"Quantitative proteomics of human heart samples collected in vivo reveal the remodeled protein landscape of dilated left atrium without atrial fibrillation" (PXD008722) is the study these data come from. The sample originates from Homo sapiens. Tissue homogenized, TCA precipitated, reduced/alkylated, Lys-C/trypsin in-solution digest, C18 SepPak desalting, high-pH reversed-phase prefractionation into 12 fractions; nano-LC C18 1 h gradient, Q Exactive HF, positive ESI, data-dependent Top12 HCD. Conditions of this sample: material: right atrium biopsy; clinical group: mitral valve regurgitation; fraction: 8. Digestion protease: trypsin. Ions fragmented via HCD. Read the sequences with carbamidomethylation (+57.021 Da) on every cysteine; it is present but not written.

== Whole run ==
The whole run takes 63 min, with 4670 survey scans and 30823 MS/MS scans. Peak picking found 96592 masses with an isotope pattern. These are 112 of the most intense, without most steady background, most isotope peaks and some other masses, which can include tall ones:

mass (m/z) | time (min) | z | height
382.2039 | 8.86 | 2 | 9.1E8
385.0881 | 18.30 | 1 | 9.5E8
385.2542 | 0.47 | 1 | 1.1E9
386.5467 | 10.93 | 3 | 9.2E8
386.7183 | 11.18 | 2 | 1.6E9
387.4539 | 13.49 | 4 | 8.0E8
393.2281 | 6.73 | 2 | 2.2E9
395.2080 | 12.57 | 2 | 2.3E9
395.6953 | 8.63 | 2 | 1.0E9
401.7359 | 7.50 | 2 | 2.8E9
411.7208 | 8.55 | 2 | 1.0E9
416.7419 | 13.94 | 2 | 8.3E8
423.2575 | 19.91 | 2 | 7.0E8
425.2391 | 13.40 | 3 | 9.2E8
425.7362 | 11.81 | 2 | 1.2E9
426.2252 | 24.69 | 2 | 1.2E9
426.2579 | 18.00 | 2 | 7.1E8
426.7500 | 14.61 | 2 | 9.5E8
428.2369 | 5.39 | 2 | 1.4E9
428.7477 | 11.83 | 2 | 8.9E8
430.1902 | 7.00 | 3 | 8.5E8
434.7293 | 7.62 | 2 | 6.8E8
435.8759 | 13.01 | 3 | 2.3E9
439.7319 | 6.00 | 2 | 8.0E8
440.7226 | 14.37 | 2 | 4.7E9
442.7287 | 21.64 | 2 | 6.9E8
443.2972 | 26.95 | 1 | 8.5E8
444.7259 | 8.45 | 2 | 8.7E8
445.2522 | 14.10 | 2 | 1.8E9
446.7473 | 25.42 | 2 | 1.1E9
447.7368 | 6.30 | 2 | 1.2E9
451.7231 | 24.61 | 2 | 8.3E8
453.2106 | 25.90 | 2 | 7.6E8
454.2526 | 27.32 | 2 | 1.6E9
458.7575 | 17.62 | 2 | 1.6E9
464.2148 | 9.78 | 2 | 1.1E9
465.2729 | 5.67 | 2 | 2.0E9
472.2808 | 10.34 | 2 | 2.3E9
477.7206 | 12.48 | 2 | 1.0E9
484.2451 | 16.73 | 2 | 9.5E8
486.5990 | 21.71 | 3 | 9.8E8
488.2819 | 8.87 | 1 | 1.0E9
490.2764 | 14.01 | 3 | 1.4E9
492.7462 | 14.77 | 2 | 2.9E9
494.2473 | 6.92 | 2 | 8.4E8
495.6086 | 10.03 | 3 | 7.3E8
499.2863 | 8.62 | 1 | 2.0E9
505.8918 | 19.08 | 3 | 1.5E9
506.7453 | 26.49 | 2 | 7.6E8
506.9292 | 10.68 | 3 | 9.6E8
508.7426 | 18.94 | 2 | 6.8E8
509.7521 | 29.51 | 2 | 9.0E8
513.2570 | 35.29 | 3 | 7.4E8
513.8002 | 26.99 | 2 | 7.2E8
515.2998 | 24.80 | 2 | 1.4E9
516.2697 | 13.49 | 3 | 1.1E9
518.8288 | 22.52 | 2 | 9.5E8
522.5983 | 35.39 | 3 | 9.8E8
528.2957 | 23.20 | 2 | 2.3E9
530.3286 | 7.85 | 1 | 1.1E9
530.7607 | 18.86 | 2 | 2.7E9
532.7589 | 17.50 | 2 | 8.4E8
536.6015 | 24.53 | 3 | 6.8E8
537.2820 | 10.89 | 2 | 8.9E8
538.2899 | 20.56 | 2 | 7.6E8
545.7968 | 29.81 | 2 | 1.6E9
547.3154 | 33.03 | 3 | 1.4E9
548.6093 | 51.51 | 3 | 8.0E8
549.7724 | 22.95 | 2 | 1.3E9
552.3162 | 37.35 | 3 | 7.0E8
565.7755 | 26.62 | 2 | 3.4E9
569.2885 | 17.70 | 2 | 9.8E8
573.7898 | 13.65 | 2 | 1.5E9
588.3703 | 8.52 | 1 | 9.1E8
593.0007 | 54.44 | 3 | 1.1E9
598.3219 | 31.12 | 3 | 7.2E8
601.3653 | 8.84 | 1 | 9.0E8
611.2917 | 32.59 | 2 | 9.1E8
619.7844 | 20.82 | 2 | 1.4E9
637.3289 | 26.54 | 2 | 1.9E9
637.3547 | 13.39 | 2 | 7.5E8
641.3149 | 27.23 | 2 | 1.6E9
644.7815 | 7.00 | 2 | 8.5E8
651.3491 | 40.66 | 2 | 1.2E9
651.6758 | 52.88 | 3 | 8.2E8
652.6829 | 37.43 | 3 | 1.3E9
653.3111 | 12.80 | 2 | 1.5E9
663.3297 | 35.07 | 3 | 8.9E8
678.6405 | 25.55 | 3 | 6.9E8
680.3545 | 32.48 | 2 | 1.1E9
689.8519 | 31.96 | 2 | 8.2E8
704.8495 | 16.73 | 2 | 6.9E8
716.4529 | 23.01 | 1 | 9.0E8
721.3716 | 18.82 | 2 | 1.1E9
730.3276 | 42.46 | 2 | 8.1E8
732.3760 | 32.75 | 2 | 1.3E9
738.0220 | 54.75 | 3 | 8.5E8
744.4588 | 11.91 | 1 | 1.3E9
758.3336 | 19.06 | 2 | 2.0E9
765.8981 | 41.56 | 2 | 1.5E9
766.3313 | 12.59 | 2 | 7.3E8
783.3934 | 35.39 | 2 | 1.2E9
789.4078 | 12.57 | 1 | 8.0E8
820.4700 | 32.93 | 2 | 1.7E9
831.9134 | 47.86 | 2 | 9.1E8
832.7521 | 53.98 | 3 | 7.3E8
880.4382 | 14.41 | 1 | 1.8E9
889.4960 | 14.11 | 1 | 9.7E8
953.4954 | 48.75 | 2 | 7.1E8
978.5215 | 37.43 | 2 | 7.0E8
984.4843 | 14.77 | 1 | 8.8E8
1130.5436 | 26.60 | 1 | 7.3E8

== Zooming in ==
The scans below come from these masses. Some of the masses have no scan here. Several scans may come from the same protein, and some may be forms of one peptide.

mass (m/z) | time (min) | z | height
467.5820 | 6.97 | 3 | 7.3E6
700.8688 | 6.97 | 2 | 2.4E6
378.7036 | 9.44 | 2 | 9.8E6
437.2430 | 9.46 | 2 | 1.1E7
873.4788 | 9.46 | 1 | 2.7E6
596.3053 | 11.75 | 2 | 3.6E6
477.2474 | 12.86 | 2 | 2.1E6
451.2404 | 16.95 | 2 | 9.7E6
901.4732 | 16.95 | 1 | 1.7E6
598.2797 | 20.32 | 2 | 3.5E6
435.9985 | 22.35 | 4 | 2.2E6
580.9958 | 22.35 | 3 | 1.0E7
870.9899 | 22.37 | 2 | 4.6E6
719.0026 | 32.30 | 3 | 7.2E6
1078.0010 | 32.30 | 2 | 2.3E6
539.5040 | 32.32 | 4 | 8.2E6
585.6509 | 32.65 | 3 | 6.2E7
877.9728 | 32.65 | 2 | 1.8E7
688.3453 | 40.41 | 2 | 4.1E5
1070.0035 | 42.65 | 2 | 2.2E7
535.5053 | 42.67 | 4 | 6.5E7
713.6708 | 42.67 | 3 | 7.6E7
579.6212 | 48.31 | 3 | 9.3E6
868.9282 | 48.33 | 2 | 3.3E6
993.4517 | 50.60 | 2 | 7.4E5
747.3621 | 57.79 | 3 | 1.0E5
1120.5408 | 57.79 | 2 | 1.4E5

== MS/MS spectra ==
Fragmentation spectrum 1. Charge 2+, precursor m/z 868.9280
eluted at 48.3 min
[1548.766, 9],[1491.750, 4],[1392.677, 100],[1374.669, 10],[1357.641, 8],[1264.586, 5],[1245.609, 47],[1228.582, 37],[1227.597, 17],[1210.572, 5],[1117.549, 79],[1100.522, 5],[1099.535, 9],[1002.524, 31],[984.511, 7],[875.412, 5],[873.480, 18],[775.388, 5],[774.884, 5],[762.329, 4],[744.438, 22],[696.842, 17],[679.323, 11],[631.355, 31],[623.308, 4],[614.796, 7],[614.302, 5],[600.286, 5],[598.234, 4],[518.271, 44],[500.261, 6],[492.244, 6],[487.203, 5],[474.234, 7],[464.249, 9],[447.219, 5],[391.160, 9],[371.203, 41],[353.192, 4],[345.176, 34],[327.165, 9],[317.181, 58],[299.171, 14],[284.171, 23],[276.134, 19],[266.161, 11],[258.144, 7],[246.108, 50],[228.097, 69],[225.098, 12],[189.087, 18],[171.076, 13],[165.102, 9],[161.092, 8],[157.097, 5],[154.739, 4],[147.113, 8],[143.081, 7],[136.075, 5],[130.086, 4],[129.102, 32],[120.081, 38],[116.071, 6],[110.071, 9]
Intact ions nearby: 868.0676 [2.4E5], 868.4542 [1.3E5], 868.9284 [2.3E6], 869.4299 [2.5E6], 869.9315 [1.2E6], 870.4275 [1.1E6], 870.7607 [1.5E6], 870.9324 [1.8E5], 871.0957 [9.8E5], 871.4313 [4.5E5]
Assignments: y11 1392.677, y9 1117.549, b3-H2O 228.097, a4 317.181, b3 246.108, y10 1245.609, y4 518.271, y3 371.203, immonium F 120.081, y10-NH3 1228.582, b4 345.176, y1-H2O 129.102, y8 1002.524, y5 631.355, y2 284.171, y6 744.438, FQ internal 276.134, b2 189.087, y7 873.480, y11(2+) 696.842, y10-H2O 1227.597, b2-H2O 171.076, SH internal 225.098, y2-H2O 266.161, y11-H2O 1374.669, y9-H2O 1099.535, immonium H 110.071, a5 464.249, b4-H2O 327.165, y13 1548.766, FQD internal 391.160, a2 161.092, y1 147.113, y8-H2O 984.511, b5-H2O 474.234, TGV internal 258.144, y10-NH3(2+) 614.796, b5 492.244, y4-H2O 500.261, y10-H2O(2+) 614.302, y9-NH3 1100.522, y13(2+) isotope 775.388, DEEL internal 487.203, y13(2+) 774.884, GV internal 157.097, y10(2+) 623.308, y3-H2O 353.192, y1-NH3 130.086, y12 1491.750
Candidates, best first:
  STGVFQDEELLFSHK (prob. 99%)

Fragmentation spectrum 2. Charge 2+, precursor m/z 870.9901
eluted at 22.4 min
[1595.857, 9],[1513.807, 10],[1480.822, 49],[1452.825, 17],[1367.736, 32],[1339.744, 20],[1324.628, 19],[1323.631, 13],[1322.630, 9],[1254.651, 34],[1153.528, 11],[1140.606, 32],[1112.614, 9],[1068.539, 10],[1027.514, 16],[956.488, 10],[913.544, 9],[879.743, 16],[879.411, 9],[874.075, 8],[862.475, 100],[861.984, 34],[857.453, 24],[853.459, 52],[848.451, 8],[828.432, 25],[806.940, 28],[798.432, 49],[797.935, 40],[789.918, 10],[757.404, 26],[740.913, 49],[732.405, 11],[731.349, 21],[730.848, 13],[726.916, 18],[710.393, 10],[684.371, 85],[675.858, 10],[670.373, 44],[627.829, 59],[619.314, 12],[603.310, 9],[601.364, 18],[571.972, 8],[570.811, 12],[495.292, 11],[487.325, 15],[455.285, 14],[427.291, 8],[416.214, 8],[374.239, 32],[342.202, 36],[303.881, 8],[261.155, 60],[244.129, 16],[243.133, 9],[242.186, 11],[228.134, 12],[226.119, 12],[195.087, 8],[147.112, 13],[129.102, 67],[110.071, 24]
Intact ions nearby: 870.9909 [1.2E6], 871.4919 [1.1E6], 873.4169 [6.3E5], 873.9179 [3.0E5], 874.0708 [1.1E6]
Assignments: p-NH3(2+) 862.475, b13(2+) 684.371, y1-H2O 129.102, y2 261.155, b12(2+) 627.829, b14 1480.822, y15-NH3(2+) 798.432, b14(2+) 740.913, b15(2+) 797.935, p-H2O(2+) 861.984, b12 1254.651, y3 374.239, b11 1140.606, b13 1367.736, y15(2+) 806.940, y14(2+) 757.404, b8 828.432, a13 1339.744, y5 601.364, a14 1452.825, y2-NH3 244.129, y4 487.325, y1 147.112, b12-NH3(2+) 619.314, b11(2+) 570.811, LN internal 228.134, b14-NH3(2+) 732.405, y14 1513.807, b13-NH3(2+) 675.858, b9 956.488, y8 913.544, a11 1112.614, y15-NH3 1595.857
Candidates, best first:
  KVSGQGRDQALNLLNK (prob. 99%)

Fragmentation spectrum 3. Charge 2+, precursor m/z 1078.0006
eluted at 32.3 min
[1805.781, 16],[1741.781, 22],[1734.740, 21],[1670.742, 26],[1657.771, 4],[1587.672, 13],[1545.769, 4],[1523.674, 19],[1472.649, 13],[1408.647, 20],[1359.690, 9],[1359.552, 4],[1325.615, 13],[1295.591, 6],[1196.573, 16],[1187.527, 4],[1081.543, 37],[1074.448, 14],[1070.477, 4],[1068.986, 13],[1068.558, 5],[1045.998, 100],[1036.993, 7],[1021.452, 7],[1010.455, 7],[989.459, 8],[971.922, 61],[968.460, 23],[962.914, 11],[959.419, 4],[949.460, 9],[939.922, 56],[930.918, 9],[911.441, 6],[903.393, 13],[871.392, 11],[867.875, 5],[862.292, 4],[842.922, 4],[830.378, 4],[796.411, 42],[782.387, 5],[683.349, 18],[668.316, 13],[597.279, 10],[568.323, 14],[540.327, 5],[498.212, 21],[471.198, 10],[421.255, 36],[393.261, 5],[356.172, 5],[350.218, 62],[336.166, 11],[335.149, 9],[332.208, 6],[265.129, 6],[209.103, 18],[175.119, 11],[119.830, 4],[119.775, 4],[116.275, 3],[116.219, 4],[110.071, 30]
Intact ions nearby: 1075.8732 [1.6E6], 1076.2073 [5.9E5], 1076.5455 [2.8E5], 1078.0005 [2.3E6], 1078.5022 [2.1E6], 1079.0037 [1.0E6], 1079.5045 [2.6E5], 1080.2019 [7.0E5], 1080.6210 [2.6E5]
Assignments: p-CH4SO(2+) 1045.998, b3 350.218, y16(2+) 971.922, y16-CH4SO(2+) 939.922, y6 796.411, y9 1081.543, b4 421.255, immonium H 110.071, y14-CH4SO 1670.742, y8 968.460, y15-CH4SO 1741.781, y14 1734.740, y3 498.212, y12-CH4SO 1408.647, y13-CH4SO 1523.674, HA internal 209.103, b6 683.349, y10 1196.573, y15 1805.781, b5 568.323, b9 1074.448, y15(2+) 903.393, y12 1472.649, y13 1587.672, p-H2O(2+) 1068.986, y5 668.316, y11 1325.615, y1 175.119, y15-CH4SO(2+) 871.392, y16-H2O(2+) 962.914, HAFD internal 471.198, y4 597.279, y2 335.149, y17-CH4SO(2+) 989.459, b9-CH4SO 1010.455, y17(2+) 1021.452, b12-CH4SO 1295.591, y7 911.441, b3-H2O 332.208, a5 540.327, y14(2+) 867.875, a4 393.261, HAF internal 356.172, b10 1187.527, b7 830.378, b8 959.419, b15 1657.771
Candidates, best first:
  IVHAFDM[+15.9949]EDLGDKAVYCR (prob. 99%)

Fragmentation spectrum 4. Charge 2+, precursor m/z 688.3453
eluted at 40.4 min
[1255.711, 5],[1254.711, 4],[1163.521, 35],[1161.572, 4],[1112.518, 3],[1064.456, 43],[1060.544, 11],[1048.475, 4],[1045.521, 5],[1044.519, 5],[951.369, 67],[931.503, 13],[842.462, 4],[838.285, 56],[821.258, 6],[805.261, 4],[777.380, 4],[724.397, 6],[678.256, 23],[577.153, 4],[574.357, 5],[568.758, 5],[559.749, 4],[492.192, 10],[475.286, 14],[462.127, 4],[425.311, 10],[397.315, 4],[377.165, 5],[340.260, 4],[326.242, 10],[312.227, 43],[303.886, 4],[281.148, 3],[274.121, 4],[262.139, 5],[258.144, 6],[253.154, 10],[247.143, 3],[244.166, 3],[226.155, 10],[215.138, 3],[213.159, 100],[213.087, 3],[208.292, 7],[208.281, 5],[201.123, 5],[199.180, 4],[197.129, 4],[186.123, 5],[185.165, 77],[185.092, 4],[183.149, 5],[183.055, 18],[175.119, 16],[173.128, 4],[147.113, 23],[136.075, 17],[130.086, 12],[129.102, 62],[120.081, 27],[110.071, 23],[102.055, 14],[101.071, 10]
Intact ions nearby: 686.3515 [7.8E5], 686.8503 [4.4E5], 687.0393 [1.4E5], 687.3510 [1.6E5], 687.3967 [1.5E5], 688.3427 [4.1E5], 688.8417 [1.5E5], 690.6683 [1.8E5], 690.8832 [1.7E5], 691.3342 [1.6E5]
Assignments: b2 213.159, a2 185.165, y8 951.369, y1-H2O 129.102, y7 838.285, y9 1064.456, b3 312.227, y10 1163.521, y1 147.113, y6 678.256, immonium E 102.055, y1-NH3 130.086, y4 492.192, b4 425.311, VLL internal 326.242, y7-NH3 821.258, y2 262.139, y3 377.165, CGED internal 462.127, LC internal 274.121, a4 397.315
Candidates, best first:
  LVVLLCGEDDDK (prob. 99%)

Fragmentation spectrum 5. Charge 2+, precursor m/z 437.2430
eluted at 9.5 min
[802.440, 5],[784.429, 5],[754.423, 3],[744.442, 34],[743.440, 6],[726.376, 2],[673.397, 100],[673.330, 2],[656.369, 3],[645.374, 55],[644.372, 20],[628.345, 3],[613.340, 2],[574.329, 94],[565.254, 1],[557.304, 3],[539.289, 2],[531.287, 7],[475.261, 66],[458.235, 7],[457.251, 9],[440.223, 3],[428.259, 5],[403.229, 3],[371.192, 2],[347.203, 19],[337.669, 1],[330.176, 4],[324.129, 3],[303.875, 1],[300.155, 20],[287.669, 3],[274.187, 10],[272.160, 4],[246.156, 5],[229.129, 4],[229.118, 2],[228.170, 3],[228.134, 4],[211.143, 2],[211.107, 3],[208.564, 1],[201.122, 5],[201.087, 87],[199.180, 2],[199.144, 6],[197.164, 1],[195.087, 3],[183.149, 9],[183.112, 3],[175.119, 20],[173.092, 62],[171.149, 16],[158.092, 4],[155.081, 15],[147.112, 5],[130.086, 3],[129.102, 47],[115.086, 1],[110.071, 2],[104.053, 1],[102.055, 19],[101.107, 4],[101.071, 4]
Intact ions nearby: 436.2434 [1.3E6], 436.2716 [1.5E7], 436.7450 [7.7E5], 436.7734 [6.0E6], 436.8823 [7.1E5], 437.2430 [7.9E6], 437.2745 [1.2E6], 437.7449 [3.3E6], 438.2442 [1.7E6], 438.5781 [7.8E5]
Assignments: y6 673.397, y5 574.329, b2 201.087, y4 475.261, a2 173.092, y1 175.119, b3 300.155, y3 347.203, immonium E 102.055, VV-CO internal 171.149, y4-H2O 457.251, y4-NH3 458.235, VV internal 199.144, y7 802.440, y7-H2O 784.429, EV-CO internal 201.122, y2 246.156, y3-NH3 330.176, VQ internal 228.134, immonium Q 101.071, y1-NH3 158.092, y2-NH3 229.129, a3 272.160, y6-NH3 656.369, y5(2+) 287.669, EV-H2O internal 211.107, y5-NH3 557.304, EV internal 229.118
Candidates, best first:
  AEVVQTAR (prob. 99%)

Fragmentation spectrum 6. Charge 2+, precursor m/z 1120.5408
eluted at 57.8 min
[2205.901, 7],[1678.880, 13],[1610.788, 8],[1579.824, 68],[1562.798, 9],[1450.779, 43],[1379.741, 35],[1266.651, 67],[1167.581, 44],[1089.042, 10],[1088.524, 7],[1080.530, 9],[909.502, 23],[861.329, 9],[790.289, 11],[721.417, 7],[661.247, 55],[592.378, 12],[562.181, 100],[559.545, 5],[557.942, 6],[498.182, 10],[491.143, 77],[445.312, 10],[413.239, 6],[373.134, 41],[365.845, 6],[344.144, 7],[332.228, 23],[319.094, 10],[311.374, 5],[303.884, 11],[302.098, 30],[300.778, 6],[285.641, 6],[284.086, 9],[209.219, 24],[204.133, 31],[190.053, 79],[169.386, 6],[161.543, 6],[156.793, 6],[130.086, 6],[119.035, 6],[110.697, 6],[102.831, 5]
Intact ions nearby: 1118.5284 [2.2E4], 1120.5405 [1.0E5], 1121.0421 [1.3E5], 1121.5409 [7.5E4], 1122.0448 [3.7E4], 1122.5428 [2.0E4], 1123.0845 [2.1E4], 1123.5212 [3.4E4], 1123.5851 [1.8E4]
Assignments: b5 562.181, b1 190.053, b4 491.143, y14 1579.824, y11 1266.651, b6 661.247, y10 1167.581, y13 1450.779, EGDA internal 373.134, y12 1379.741, y2 204.133, EGD internal 302.098, y3 332.228, y8 909.502, y15 1678.880, y5 592.378, b7 790.289, b2 319.094, b5-CH4SO 498.182, y4 445.312, b8 861.329, EGD-H2O internal 284.086, y14-NH3 1562.798, y1-NH3 130.086, VEAI internal 413.239
Candidates, best first:
  [+42.0106]-M[+15.9949]EGDAVEAIVEESETFIKGK (prob. 99%)

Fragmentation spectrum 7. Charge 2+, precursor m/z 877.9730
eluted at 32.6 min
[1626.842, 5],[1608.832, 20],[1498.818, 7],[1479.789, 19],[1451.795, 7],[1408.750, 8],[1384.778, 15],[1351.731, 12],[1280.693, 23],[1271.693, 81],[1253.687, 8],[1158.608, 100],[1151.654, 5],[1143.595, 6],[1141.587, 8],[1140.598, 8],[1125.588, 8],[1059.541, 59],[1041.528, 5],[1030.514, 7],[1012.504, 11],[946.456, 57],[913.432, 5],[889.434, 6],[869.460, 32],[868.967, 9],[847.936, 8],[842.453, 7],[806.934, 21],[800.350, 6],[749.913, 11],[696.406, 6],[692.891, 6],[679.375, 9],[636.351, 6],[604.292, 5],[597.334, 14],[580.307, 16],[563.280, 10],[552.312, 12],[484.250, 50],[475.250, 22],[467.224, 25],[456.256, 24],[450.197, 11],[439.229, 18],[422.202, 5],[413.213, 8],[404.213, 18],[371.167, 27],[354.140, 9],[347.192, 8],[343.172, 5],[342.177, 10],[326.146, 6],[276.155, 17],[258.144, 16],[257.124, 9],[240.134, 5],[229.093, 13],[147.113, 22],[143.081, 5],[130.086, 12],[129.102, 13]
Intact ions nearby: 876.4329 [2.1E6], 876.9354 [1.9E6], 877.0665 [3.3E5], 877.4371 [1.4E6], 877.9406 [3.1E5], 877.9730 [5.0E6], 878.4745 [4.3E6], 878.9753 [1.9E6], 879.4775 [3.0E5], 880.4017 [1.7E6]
Assignments: y11 1158.608, y12 1271.693, y10 1059.541, y9 946.456, b5 484.250, p-NH3(2+) 869.460, b4 371.167, b5-NH3 467.224, a5 456.256, b12 1280.693, y1 147.113, y5 475.250, y15(2+) 806.934, b16 1608.832, b15 1479.789, y4 404.213, y2 276.155, b6-NH3 580.307, y2-H2O 258.144, y13 1384.778, b6 597.334, NN internal 229.093, y1-H2O 129.102, b13 1351.731, y1-NH3 130.086, y14(2+) 749.913, NNL internal 342.177, p-H2O(2+) 868.967, b4-NH3 354.140, b3 257.124, b7-NH3 679.375, y11-H2O 1140.598, y11-NH3 1141.587, y3 347.192, b14 1408.750, ANNL internal 413.213, y12-H2O 1253.687, a15 1451.795, y16(2+) 842.453, y14 1498.818, b7 696.406, y12(2+) 636.351, y8 889.434, y13(2+) 692.891, a4 343.172, y6 604.292, b2 143.081, b11 1151.654, y10-H2O 1041.528
Candidates, best first:
  AANNLIVLGREEAGAEK (prob. 99%)

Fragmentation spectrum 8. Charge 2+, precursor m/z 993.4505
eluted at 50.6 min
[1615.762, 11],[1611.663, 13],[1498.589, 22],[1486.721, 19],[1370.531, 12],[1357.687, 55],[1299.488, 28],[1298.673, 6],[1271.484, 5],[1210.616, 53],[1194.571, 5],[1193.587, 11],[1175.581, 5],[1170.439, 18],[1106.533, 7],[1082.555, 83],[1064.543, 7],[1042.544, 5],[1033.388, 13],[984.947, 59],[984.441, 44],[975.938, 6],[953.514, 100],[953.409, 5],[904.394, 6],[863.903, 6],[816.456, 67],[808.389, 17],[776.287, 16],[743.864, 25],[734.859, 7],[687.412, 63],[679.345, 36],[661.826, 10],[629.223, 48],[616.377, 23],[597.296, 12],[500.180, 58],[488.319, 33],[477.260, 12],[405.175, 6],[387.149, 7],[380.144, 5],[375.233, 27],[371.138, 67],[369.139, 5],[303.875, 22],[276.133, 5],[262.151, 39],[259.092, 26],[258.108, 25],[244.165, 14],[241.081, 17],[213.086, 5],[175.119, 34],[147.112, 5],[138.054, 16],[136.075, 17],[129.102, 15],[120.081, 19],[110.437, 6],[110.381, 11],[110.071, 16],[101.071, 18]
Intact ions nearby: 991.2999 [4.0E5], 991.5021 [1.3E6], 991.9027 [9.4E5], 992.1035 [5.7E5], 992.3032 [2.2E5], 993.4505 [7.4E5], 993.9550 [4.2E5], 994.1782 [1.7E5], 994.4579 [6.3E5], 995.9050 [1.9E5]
Assignments: y8 953.514, y9 1082.555, b3 371.138, y7 816.456, y6 687.412, p-NH3(2+) 984.947, b4 500.180, y11 1357.687, y10 1210.616, b5 629.223, p-H2O(2+) 984.441, y2 262.151, y11(2+) 679.345, y1 175.119, y4 488.319, b10 1299.488, y3 375.233, EE internal 259.092, y12(2+) 743.864, QE internal 258.108, y5 616.377, b12 1498.589, immonium F 120.081, y12 1486.721, immonium Q 101.071, b9 1170.439, y13(2+) 808.389, EE-H2O internal 241.081, immonium H 110.071, b6 776.287, b13 1611.663, b8 1033.388, y8(2+) 477.260, b11 1370.531, y10-NH3(2+) 597.296, y10-NH3 1193.587, y13 1615.762, QEE internal 387.149, y12-H2O(2+) 734.859, y9-H2O 1064.543, EFQ internal 405.175, y14-NH3(2+) 863.903, QEE-H2O internal 369.139, FQ internal 276.133
Candidates, best first:
  [-17.0265]-QMQEEFQEHEAQLLSR (prob. 99%)

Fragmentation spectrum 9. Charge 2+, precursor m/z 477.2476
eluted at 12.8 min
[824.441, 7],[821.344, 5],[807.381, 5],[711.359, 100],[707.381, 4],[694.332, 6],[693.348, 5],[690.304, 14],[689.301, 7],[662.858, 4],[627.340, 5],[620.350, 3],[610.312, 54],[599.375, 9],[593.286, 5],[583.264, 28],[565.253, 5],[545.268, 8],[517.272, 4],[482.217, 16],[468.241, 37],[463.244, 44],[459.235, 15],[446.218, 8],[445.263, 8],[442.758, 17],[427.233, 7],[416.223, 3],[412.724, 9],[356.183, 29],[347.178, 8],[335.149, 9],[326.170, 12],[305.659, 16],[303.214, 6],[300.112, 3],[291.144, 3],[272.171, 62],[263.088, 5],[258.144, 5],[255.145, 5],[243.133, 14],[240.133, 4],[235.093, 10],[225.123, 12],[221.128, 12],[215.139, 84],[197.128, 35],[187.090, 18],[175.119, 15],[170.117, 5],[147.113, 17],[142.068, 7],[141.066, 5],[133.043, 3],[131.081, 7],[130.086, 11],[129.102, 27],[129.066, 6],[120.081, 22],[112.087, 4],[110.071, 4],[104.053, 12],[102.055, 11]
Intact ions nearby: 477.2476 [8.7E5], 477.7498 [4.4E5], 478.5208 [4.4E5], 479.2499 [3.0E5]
Assignments: y5 711.359, a2 215.139, y4 610.312, y3 463.244, p-H2O(2+) 468.241, y5(2+) 356.183, y1-H2O 129.102, immonium F 120.081, y1 147.113, y4(2+) 305.659, b2 243.133, b2-H2O 225.123, b3-H2O 326.170, y1-NH3 130.086, a1 102.055, y6(2+) 412.724, y3-NH3 446.218, y5-H2O(2+) 347.178, y6 824.441, y2 303.214, y5-NH3 694.332, TFCR internal 565.253, y4-NH3 593.286, y5-H2O 693.348, b6 807.381, immonium R-NH3 112.087, immonium C(cam) 133.043
Candidates, best first:
  ELTFCRK (prob. 99%)

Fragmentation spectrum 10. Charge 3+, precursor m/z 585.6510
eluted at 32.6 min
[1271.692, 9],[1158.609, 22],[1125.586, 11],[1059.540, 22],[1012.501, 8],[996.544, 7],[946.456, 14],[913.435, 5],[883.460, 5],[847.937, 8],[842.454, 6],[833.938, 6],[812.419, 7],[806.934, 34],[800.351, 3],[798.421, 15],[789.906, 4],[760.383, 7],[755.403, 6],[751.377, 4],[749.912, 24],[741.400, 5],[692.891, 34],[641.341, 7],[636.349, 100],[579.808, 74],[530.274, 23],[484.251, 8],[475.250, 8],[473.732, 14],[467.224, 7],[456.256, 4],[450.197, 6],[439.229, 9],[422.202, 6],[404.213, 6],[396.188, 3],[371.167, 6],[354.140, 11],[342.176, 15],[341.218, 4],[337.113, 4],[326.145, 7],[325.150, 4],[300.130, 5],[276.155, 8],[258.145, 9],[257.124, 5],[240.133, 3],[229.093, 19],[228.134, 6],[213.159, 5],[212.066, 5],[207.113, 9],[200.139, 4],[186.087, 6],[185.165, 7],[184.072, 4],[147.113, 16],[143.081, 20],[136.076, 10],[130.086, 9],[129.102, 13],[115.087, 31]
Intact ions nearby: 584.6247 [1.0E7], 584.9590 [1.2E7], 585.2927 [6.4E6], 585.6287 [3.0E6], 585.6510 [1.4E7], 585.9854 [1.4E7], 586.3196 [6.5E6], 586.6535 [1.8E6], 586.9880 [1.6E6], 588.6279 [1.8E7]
Same neutral mass as scan 7, at another charge and at about the same time. The peaks in common include that scan's y10, y11, y12, y12(2+), y13(2+), y14(2+), y15(2+) and y16(2+).
Assignments: y12(2+) 636.349, y11(2+) 579.808, y13(2+) 692.891, y15(2+) 806.934, a2 115.087, y14(2+) 749.912, y10(2+) 530.274, y11 1158.609, y10 1059.540, b2 143.081, NN internal 229.093, y1 147.113, NNL internal 342.176, y15-NH3(2+) 798.421, y9 946.456, y9(2+) 473.732, y1-H2O 129.102, b4-NH3 354.140, y12 1271.692, y1-NH3 130.086, y2-H2O 258.145, b5 484.251, y2 276.155, y5 475.250, IV-CO internal 185.165, b5-NH3 467.224, b4 371.167, y4 404.213, NL internal 228.134, y16(2+) 842.454, y16-NH3(2+) 833.938, AN internal 186.087, b3 257.124, y14-NH3(2+) 741.400, ANN internal 300.130, IV internal 213.159, NL-CO internal 200.139, NLI internal 341.218, a5 456.256
Candidates, best first:
  AANNLIVLGREEAGAEK (prob. 99%)

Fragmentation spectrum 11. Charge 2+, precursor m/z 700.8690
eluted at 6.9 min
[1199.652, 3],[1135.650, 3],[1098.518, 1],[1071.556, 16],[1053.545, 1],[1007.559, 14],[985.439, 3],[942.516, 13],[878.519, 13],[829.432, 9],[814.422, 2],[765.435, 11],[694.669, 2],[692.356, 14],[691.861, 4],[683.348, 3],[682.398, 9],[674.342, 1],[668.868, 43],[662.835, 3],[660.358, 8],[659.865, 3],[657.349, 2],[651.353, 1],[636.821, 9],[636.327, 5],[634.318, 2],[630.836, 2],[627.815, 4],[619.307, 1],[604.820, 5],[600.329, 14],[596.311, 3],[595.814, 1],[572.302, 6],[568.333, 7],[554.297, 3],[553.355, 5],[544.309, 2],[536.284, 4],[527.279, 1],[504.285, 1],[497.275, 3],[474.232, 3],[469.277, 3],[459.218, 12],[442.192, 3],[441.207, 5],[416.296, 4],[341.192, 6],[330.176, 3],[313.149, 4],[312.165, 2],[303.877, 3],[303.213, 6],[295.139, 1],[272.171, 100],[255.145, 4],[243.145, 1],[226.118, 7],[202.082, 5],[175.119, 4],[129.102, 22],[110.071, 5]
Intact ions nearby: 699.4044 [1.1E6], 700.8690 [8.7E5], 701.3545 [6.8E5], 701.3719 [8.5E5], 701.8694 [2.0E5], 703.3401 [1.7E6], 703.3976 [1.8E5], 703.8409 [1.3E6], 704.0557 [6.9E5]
Assignments: p-CH4SO(2+) 668.868, y1-H2O 129.102, y8 1071.556, y8-CH4SO 1007.559, y9(2+) 600.329, p-NH3(2+) 692.356, y7-CH4SO 878.519, y7 942.516, b4 459.218, y6-CH4SO 765.435, y6 829.432, y5 682.398, y9-CH4SO(2+) 568.333, b5 572.302, y2 303.213, y4 553.355, b2 202.082, immonium H 110.071, b4-H2O 441.207, y3 416.296, b10(2+) 627.815, b3-NH3 313.149, p-H2O(2+) 691.861, y8(2+) 536.284, b3 330.176, b5-H2O 554.297, y9 1199.652, b4-NH3 442.192, b8 985.439, y9-CH4SO 1135.650, b3-H2O 312.165, a5 544.309, y10(2+) 657.349, y8-H2O 1053.545, b10-NH3(2+) 619.307, b9 1098.518, y8-CH4SO(2+) 504.285, y8-H2O(2+) 527.279
Candidates, best first:
  SNKEIM[+15.9949]EHIRK (prob. 99%)

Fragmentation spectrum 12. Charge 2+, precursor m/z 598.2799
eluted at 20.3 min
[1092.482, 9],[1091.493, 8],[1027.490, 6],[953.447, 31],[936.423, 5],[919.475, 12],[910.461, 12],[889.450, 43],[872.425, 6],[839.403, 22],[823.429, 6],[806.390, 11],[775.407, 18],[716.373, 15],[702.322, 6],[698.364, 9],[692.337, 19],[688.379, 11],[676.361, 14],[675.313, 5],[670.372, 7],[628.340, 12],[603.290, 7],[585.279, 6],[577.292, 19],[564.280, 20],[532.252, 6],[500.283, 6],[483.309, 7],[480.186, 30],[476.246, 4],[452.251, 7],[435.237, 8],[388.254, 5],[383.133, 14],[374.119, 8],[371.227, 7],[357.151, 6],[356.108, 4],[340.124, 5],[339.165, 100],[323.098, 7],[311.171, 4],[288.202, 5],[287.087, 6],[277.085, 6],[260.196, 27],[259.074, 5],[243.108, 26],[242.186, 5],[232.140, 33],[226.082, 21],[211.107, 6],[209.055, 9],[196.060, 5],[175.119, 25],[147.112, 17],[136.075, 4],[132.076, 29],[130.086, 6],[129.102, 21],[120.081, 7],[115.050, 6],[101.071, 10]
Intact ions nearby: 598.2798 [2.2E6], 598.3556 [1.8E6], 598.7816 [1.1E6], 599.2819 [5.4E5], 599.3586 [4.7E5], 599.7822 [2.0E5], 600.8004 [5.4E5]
Assignments: y7-CH4SO 889.450, y7 953.447, b2 243.108, y1 175.119, y6 839.403, b2-NH3 226.082, y4 564.280, y5 692.337, y6-CH4SO 775.407, y5-CH4SO 628.340, immonium Q 101.071, y3 435.237, immonium F 120.081, y4-CH4SO 500.283, b3 357.151, y8-H2O(2+) 532.252, y2 288.202, y7-NH3 936.423, y5-NH3 675.313, b3-NH3 340.124
Candidates, best first:
  NQNFQEM[+15.9949]LR (prob. 99%)

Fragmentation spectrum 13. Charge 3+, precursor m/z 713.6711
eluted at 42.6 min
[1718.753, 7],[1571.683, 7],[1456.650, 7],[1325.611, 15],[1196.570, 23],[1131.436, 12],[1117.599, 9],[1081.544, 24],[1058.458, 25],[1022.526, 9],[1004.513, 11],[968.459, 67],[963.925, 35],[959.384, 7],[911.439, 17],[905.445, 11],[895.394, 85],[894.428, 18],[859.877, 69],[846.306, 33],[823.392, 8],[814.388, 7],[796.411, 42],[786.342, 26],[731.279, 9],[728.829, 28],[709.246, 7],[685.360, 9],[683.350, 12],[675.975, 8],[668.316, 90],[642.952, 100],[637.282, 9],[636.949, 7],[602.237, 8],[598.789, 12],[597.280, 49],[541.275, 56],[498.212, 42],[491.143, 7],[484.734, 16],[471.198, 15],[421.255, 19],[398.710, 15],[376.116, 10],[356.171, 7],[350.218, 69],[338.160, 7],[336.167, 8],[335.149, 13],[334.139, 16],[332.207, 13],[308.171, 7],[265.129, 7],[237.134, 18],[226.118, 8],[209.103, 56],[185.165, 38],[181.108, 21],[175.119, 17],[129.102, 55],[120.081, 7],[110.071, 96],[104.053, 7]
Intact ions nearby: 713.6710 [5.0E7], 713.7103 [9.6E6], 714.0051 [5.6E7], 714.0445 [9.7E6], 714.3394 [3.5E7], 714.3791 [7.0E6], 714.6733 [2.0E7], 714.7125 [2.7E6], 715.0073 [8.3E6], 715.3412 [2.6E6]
Relative to scan 3, the neutral mass is about 16.00 Da lighter. The peaks in common include that scan's y4, y5, y6, y7, y8, y9, y10 and y11. Shifted by that mass: scan 3's b7 to 814.388, b9 to 1058.458, y12 to 1456.650, y13 to 1571.683, y14 to 1718.753.
Assignments: y16(3+) 642.952, immonium H 110.071, y5 668.316, y15(2+) 895.394, y14(2+) 859.877, b3 350.218, y8 968.459, y9(2+) 541.275, HA internal 209.103, y4 597.280, y3 498.212, y6 796.411, a2 185.165, y16(2+) 963.925, y12(2+) 728.829, y13(2+) 786.342, b9 1058.458, y9 1081.544, y10 1196.570, HA-CO internal 181.108, b4 421.255, VH internal 237.134, y7 911.439, y1 175.119, AFD internal 334.139, y8(2+) 484.734, y6(2+) 398.710, y11 1325.611, HAFD internal 471.198, y2 335.149, b3-H2O 332.207, y10(2+) 598.789, b6 683.350, DME internal 376.116, y17(3+) 675.975, VHA internal 308.171, y13 1571.683, DMED internal 491.143, immonium F 120.081, HAF internal 356.171, y14 1718.753, immonium M 104.053, b7 814.388, y12 1456.650
Candidates, best first:
  IVHAFDMEDLGDKAVYCR (prob. 99%)

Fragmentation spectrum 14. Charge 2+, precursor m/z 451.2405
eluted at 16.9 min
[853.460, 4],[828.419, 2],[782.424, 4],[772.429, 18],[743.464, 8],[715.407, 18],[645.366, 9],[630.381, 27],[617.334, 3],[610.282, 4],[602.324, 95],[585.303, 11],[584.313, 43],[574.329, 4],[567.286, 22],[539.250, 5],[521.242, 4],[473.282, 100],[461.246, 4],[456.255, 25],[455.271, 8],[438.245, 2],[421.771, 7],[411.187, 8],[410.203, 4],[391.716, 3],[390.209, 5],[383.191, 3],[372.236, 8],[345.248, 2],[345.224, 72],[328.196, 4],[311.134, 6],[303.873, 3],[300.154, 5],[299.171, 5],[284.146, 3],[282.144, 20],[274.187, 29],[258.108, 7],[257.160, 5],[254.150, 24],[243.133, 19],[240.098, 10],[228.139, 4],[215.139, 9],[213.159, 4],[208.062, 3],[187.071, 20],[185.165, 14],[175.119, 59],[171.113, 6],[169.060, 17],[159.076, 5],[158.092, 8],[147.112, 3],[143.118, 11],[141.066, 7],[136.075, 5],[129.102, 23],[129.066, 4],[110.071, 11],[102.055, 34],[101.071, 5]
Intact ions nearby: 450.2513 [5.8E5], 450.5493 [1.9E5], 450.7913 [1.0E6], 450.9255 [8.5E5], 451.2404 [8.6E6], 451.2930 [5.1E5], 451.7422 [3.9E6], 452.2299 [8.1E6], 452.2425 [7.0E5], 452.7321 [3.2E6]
Assignments: y4 473.282, y5 602.324, y3 345.224, y1 175.119, y5-H2O 584.313, a1 102.055, y2 274.187, y4-NH3 456.255, b2 187.071, b3-H2O 282.144, LE internal 243.133, y7 772.429, y6 715.407, b2-H2O 169.060, y5-NH3 585.303, GL-CO internal 143.118, EQ-H2O internal 240.098, LE-CO internal 215.139, b4-H2O 411.187, y4-H2O 455.271, y1-NH3 158.092, EQ internal 258.108, GL internal 171.113, b5-H2O 539.250, QAV internal 299.171, a2 159.076, b3 300.154, immonium Q 101.071, y2-NH3 257.160, b6-H2O 610.282, y3-NH3 328.196
Candidates, best first:
  EGLEQAVR (prob. 99%)

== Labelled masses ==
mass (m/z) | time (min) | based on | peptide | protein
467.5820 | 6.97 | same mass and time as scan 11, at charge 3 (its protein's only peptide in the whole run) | SNKEIM[+15.9949]EHIRK | MRPS25 (rests on one peptide)
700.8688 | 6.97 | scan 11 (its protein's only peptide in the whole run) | SNKEIM[+15.9949]EHIRK | MRPS25 (rests on one peptide)
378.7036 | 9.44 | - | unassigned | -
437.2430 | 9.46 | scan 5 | AEVVQTAR | UNC45B
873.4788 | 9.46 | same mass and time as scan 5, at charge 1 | AEVVQTAR | UNC45B
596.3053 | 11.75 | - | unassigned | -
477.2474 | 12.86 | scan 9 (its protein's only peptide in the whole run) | ELTFCRK | NUBP2 (rests on one peptide)
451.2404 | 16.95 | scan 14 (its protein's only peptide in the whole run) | EGLEQAVR | HYI (rests on one peptide)
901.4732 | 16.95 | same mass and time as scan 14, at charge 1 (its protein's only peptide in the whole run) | EGLEQAVR | HYI (rests on one peptide)
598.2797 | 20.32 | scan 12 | NQNFQEM[+15.9949]LR | UNC45B
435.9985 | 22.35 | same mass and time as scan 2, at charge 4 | KVSGQGRDQALNLLNK | UNC45B
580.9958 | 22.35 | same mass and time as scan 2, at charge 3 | KVSGQGRDQALNLLNK | UNC45B
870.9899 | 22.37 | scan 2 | KVSGQGRDQALNLLNK | UNC45B
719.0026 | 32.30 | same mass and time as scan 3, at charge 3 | IVHAFDM[+15.9949]EDLGDKAVYCR | CISD1
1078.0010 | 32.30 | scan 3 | IVHAFDM[+15.9949]EDLGDKAVYCR | CISD1
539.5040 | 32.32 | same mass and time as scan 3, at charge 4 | IVHAFDM[+15.9949]EDLGDKAVYCR | CISD1
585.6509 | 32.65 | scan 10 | AANNLIVLGREEAGAEK | UNC45B
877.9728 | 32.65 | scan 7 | AANNLIVLGREEAGAEK | UNC45B
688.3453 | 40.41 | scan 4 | LVVLLCGEDDDK | UNC45B
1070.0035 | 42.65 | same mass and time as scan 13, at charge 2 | IVHAFDMEDLGDKAVYCR | CISD1
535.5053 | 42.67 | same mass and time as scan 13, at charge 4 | IVHAFDMEDLGDKAVYCR | CISD1
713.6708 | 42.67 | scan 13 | IVHAFDMEDLGDKAVYCR | CISD1
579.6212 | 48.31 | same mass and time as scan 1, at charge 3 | STGVFQDEELLFSHK | WASHC2A (or a close relative)
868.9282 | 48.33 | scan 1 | STGVFQDEELLFSHK | WASHC2A (or a close relative)
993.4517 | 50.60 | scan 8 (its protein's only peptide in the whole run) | [-17.0265]-QMQEEFQEHEAQLLSR | MUL1 (rests on one peptide)
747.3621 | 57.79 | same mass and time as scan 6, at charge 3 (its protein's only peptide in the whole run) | [+42.0106]-M[+15.9949]EGDAVEAIVEESETFIKGK | CTCF (rests on one peptide)
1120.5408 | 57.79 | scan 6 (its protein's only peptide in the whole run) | [+42.0106]-M[+15.9949]EGDAVEAIVEESETFIKGK | CTCF (rests on one peptide)

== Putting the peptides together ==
- Scans 2, 4, 5, 7, 10 and 12: 5 peptides of Protein unc-45 homolog B (UNC45B, Q8IWX7). These scans cover residues 110-118, 158-174, 290-305, 808-819 and 908-915 of its 931 residues.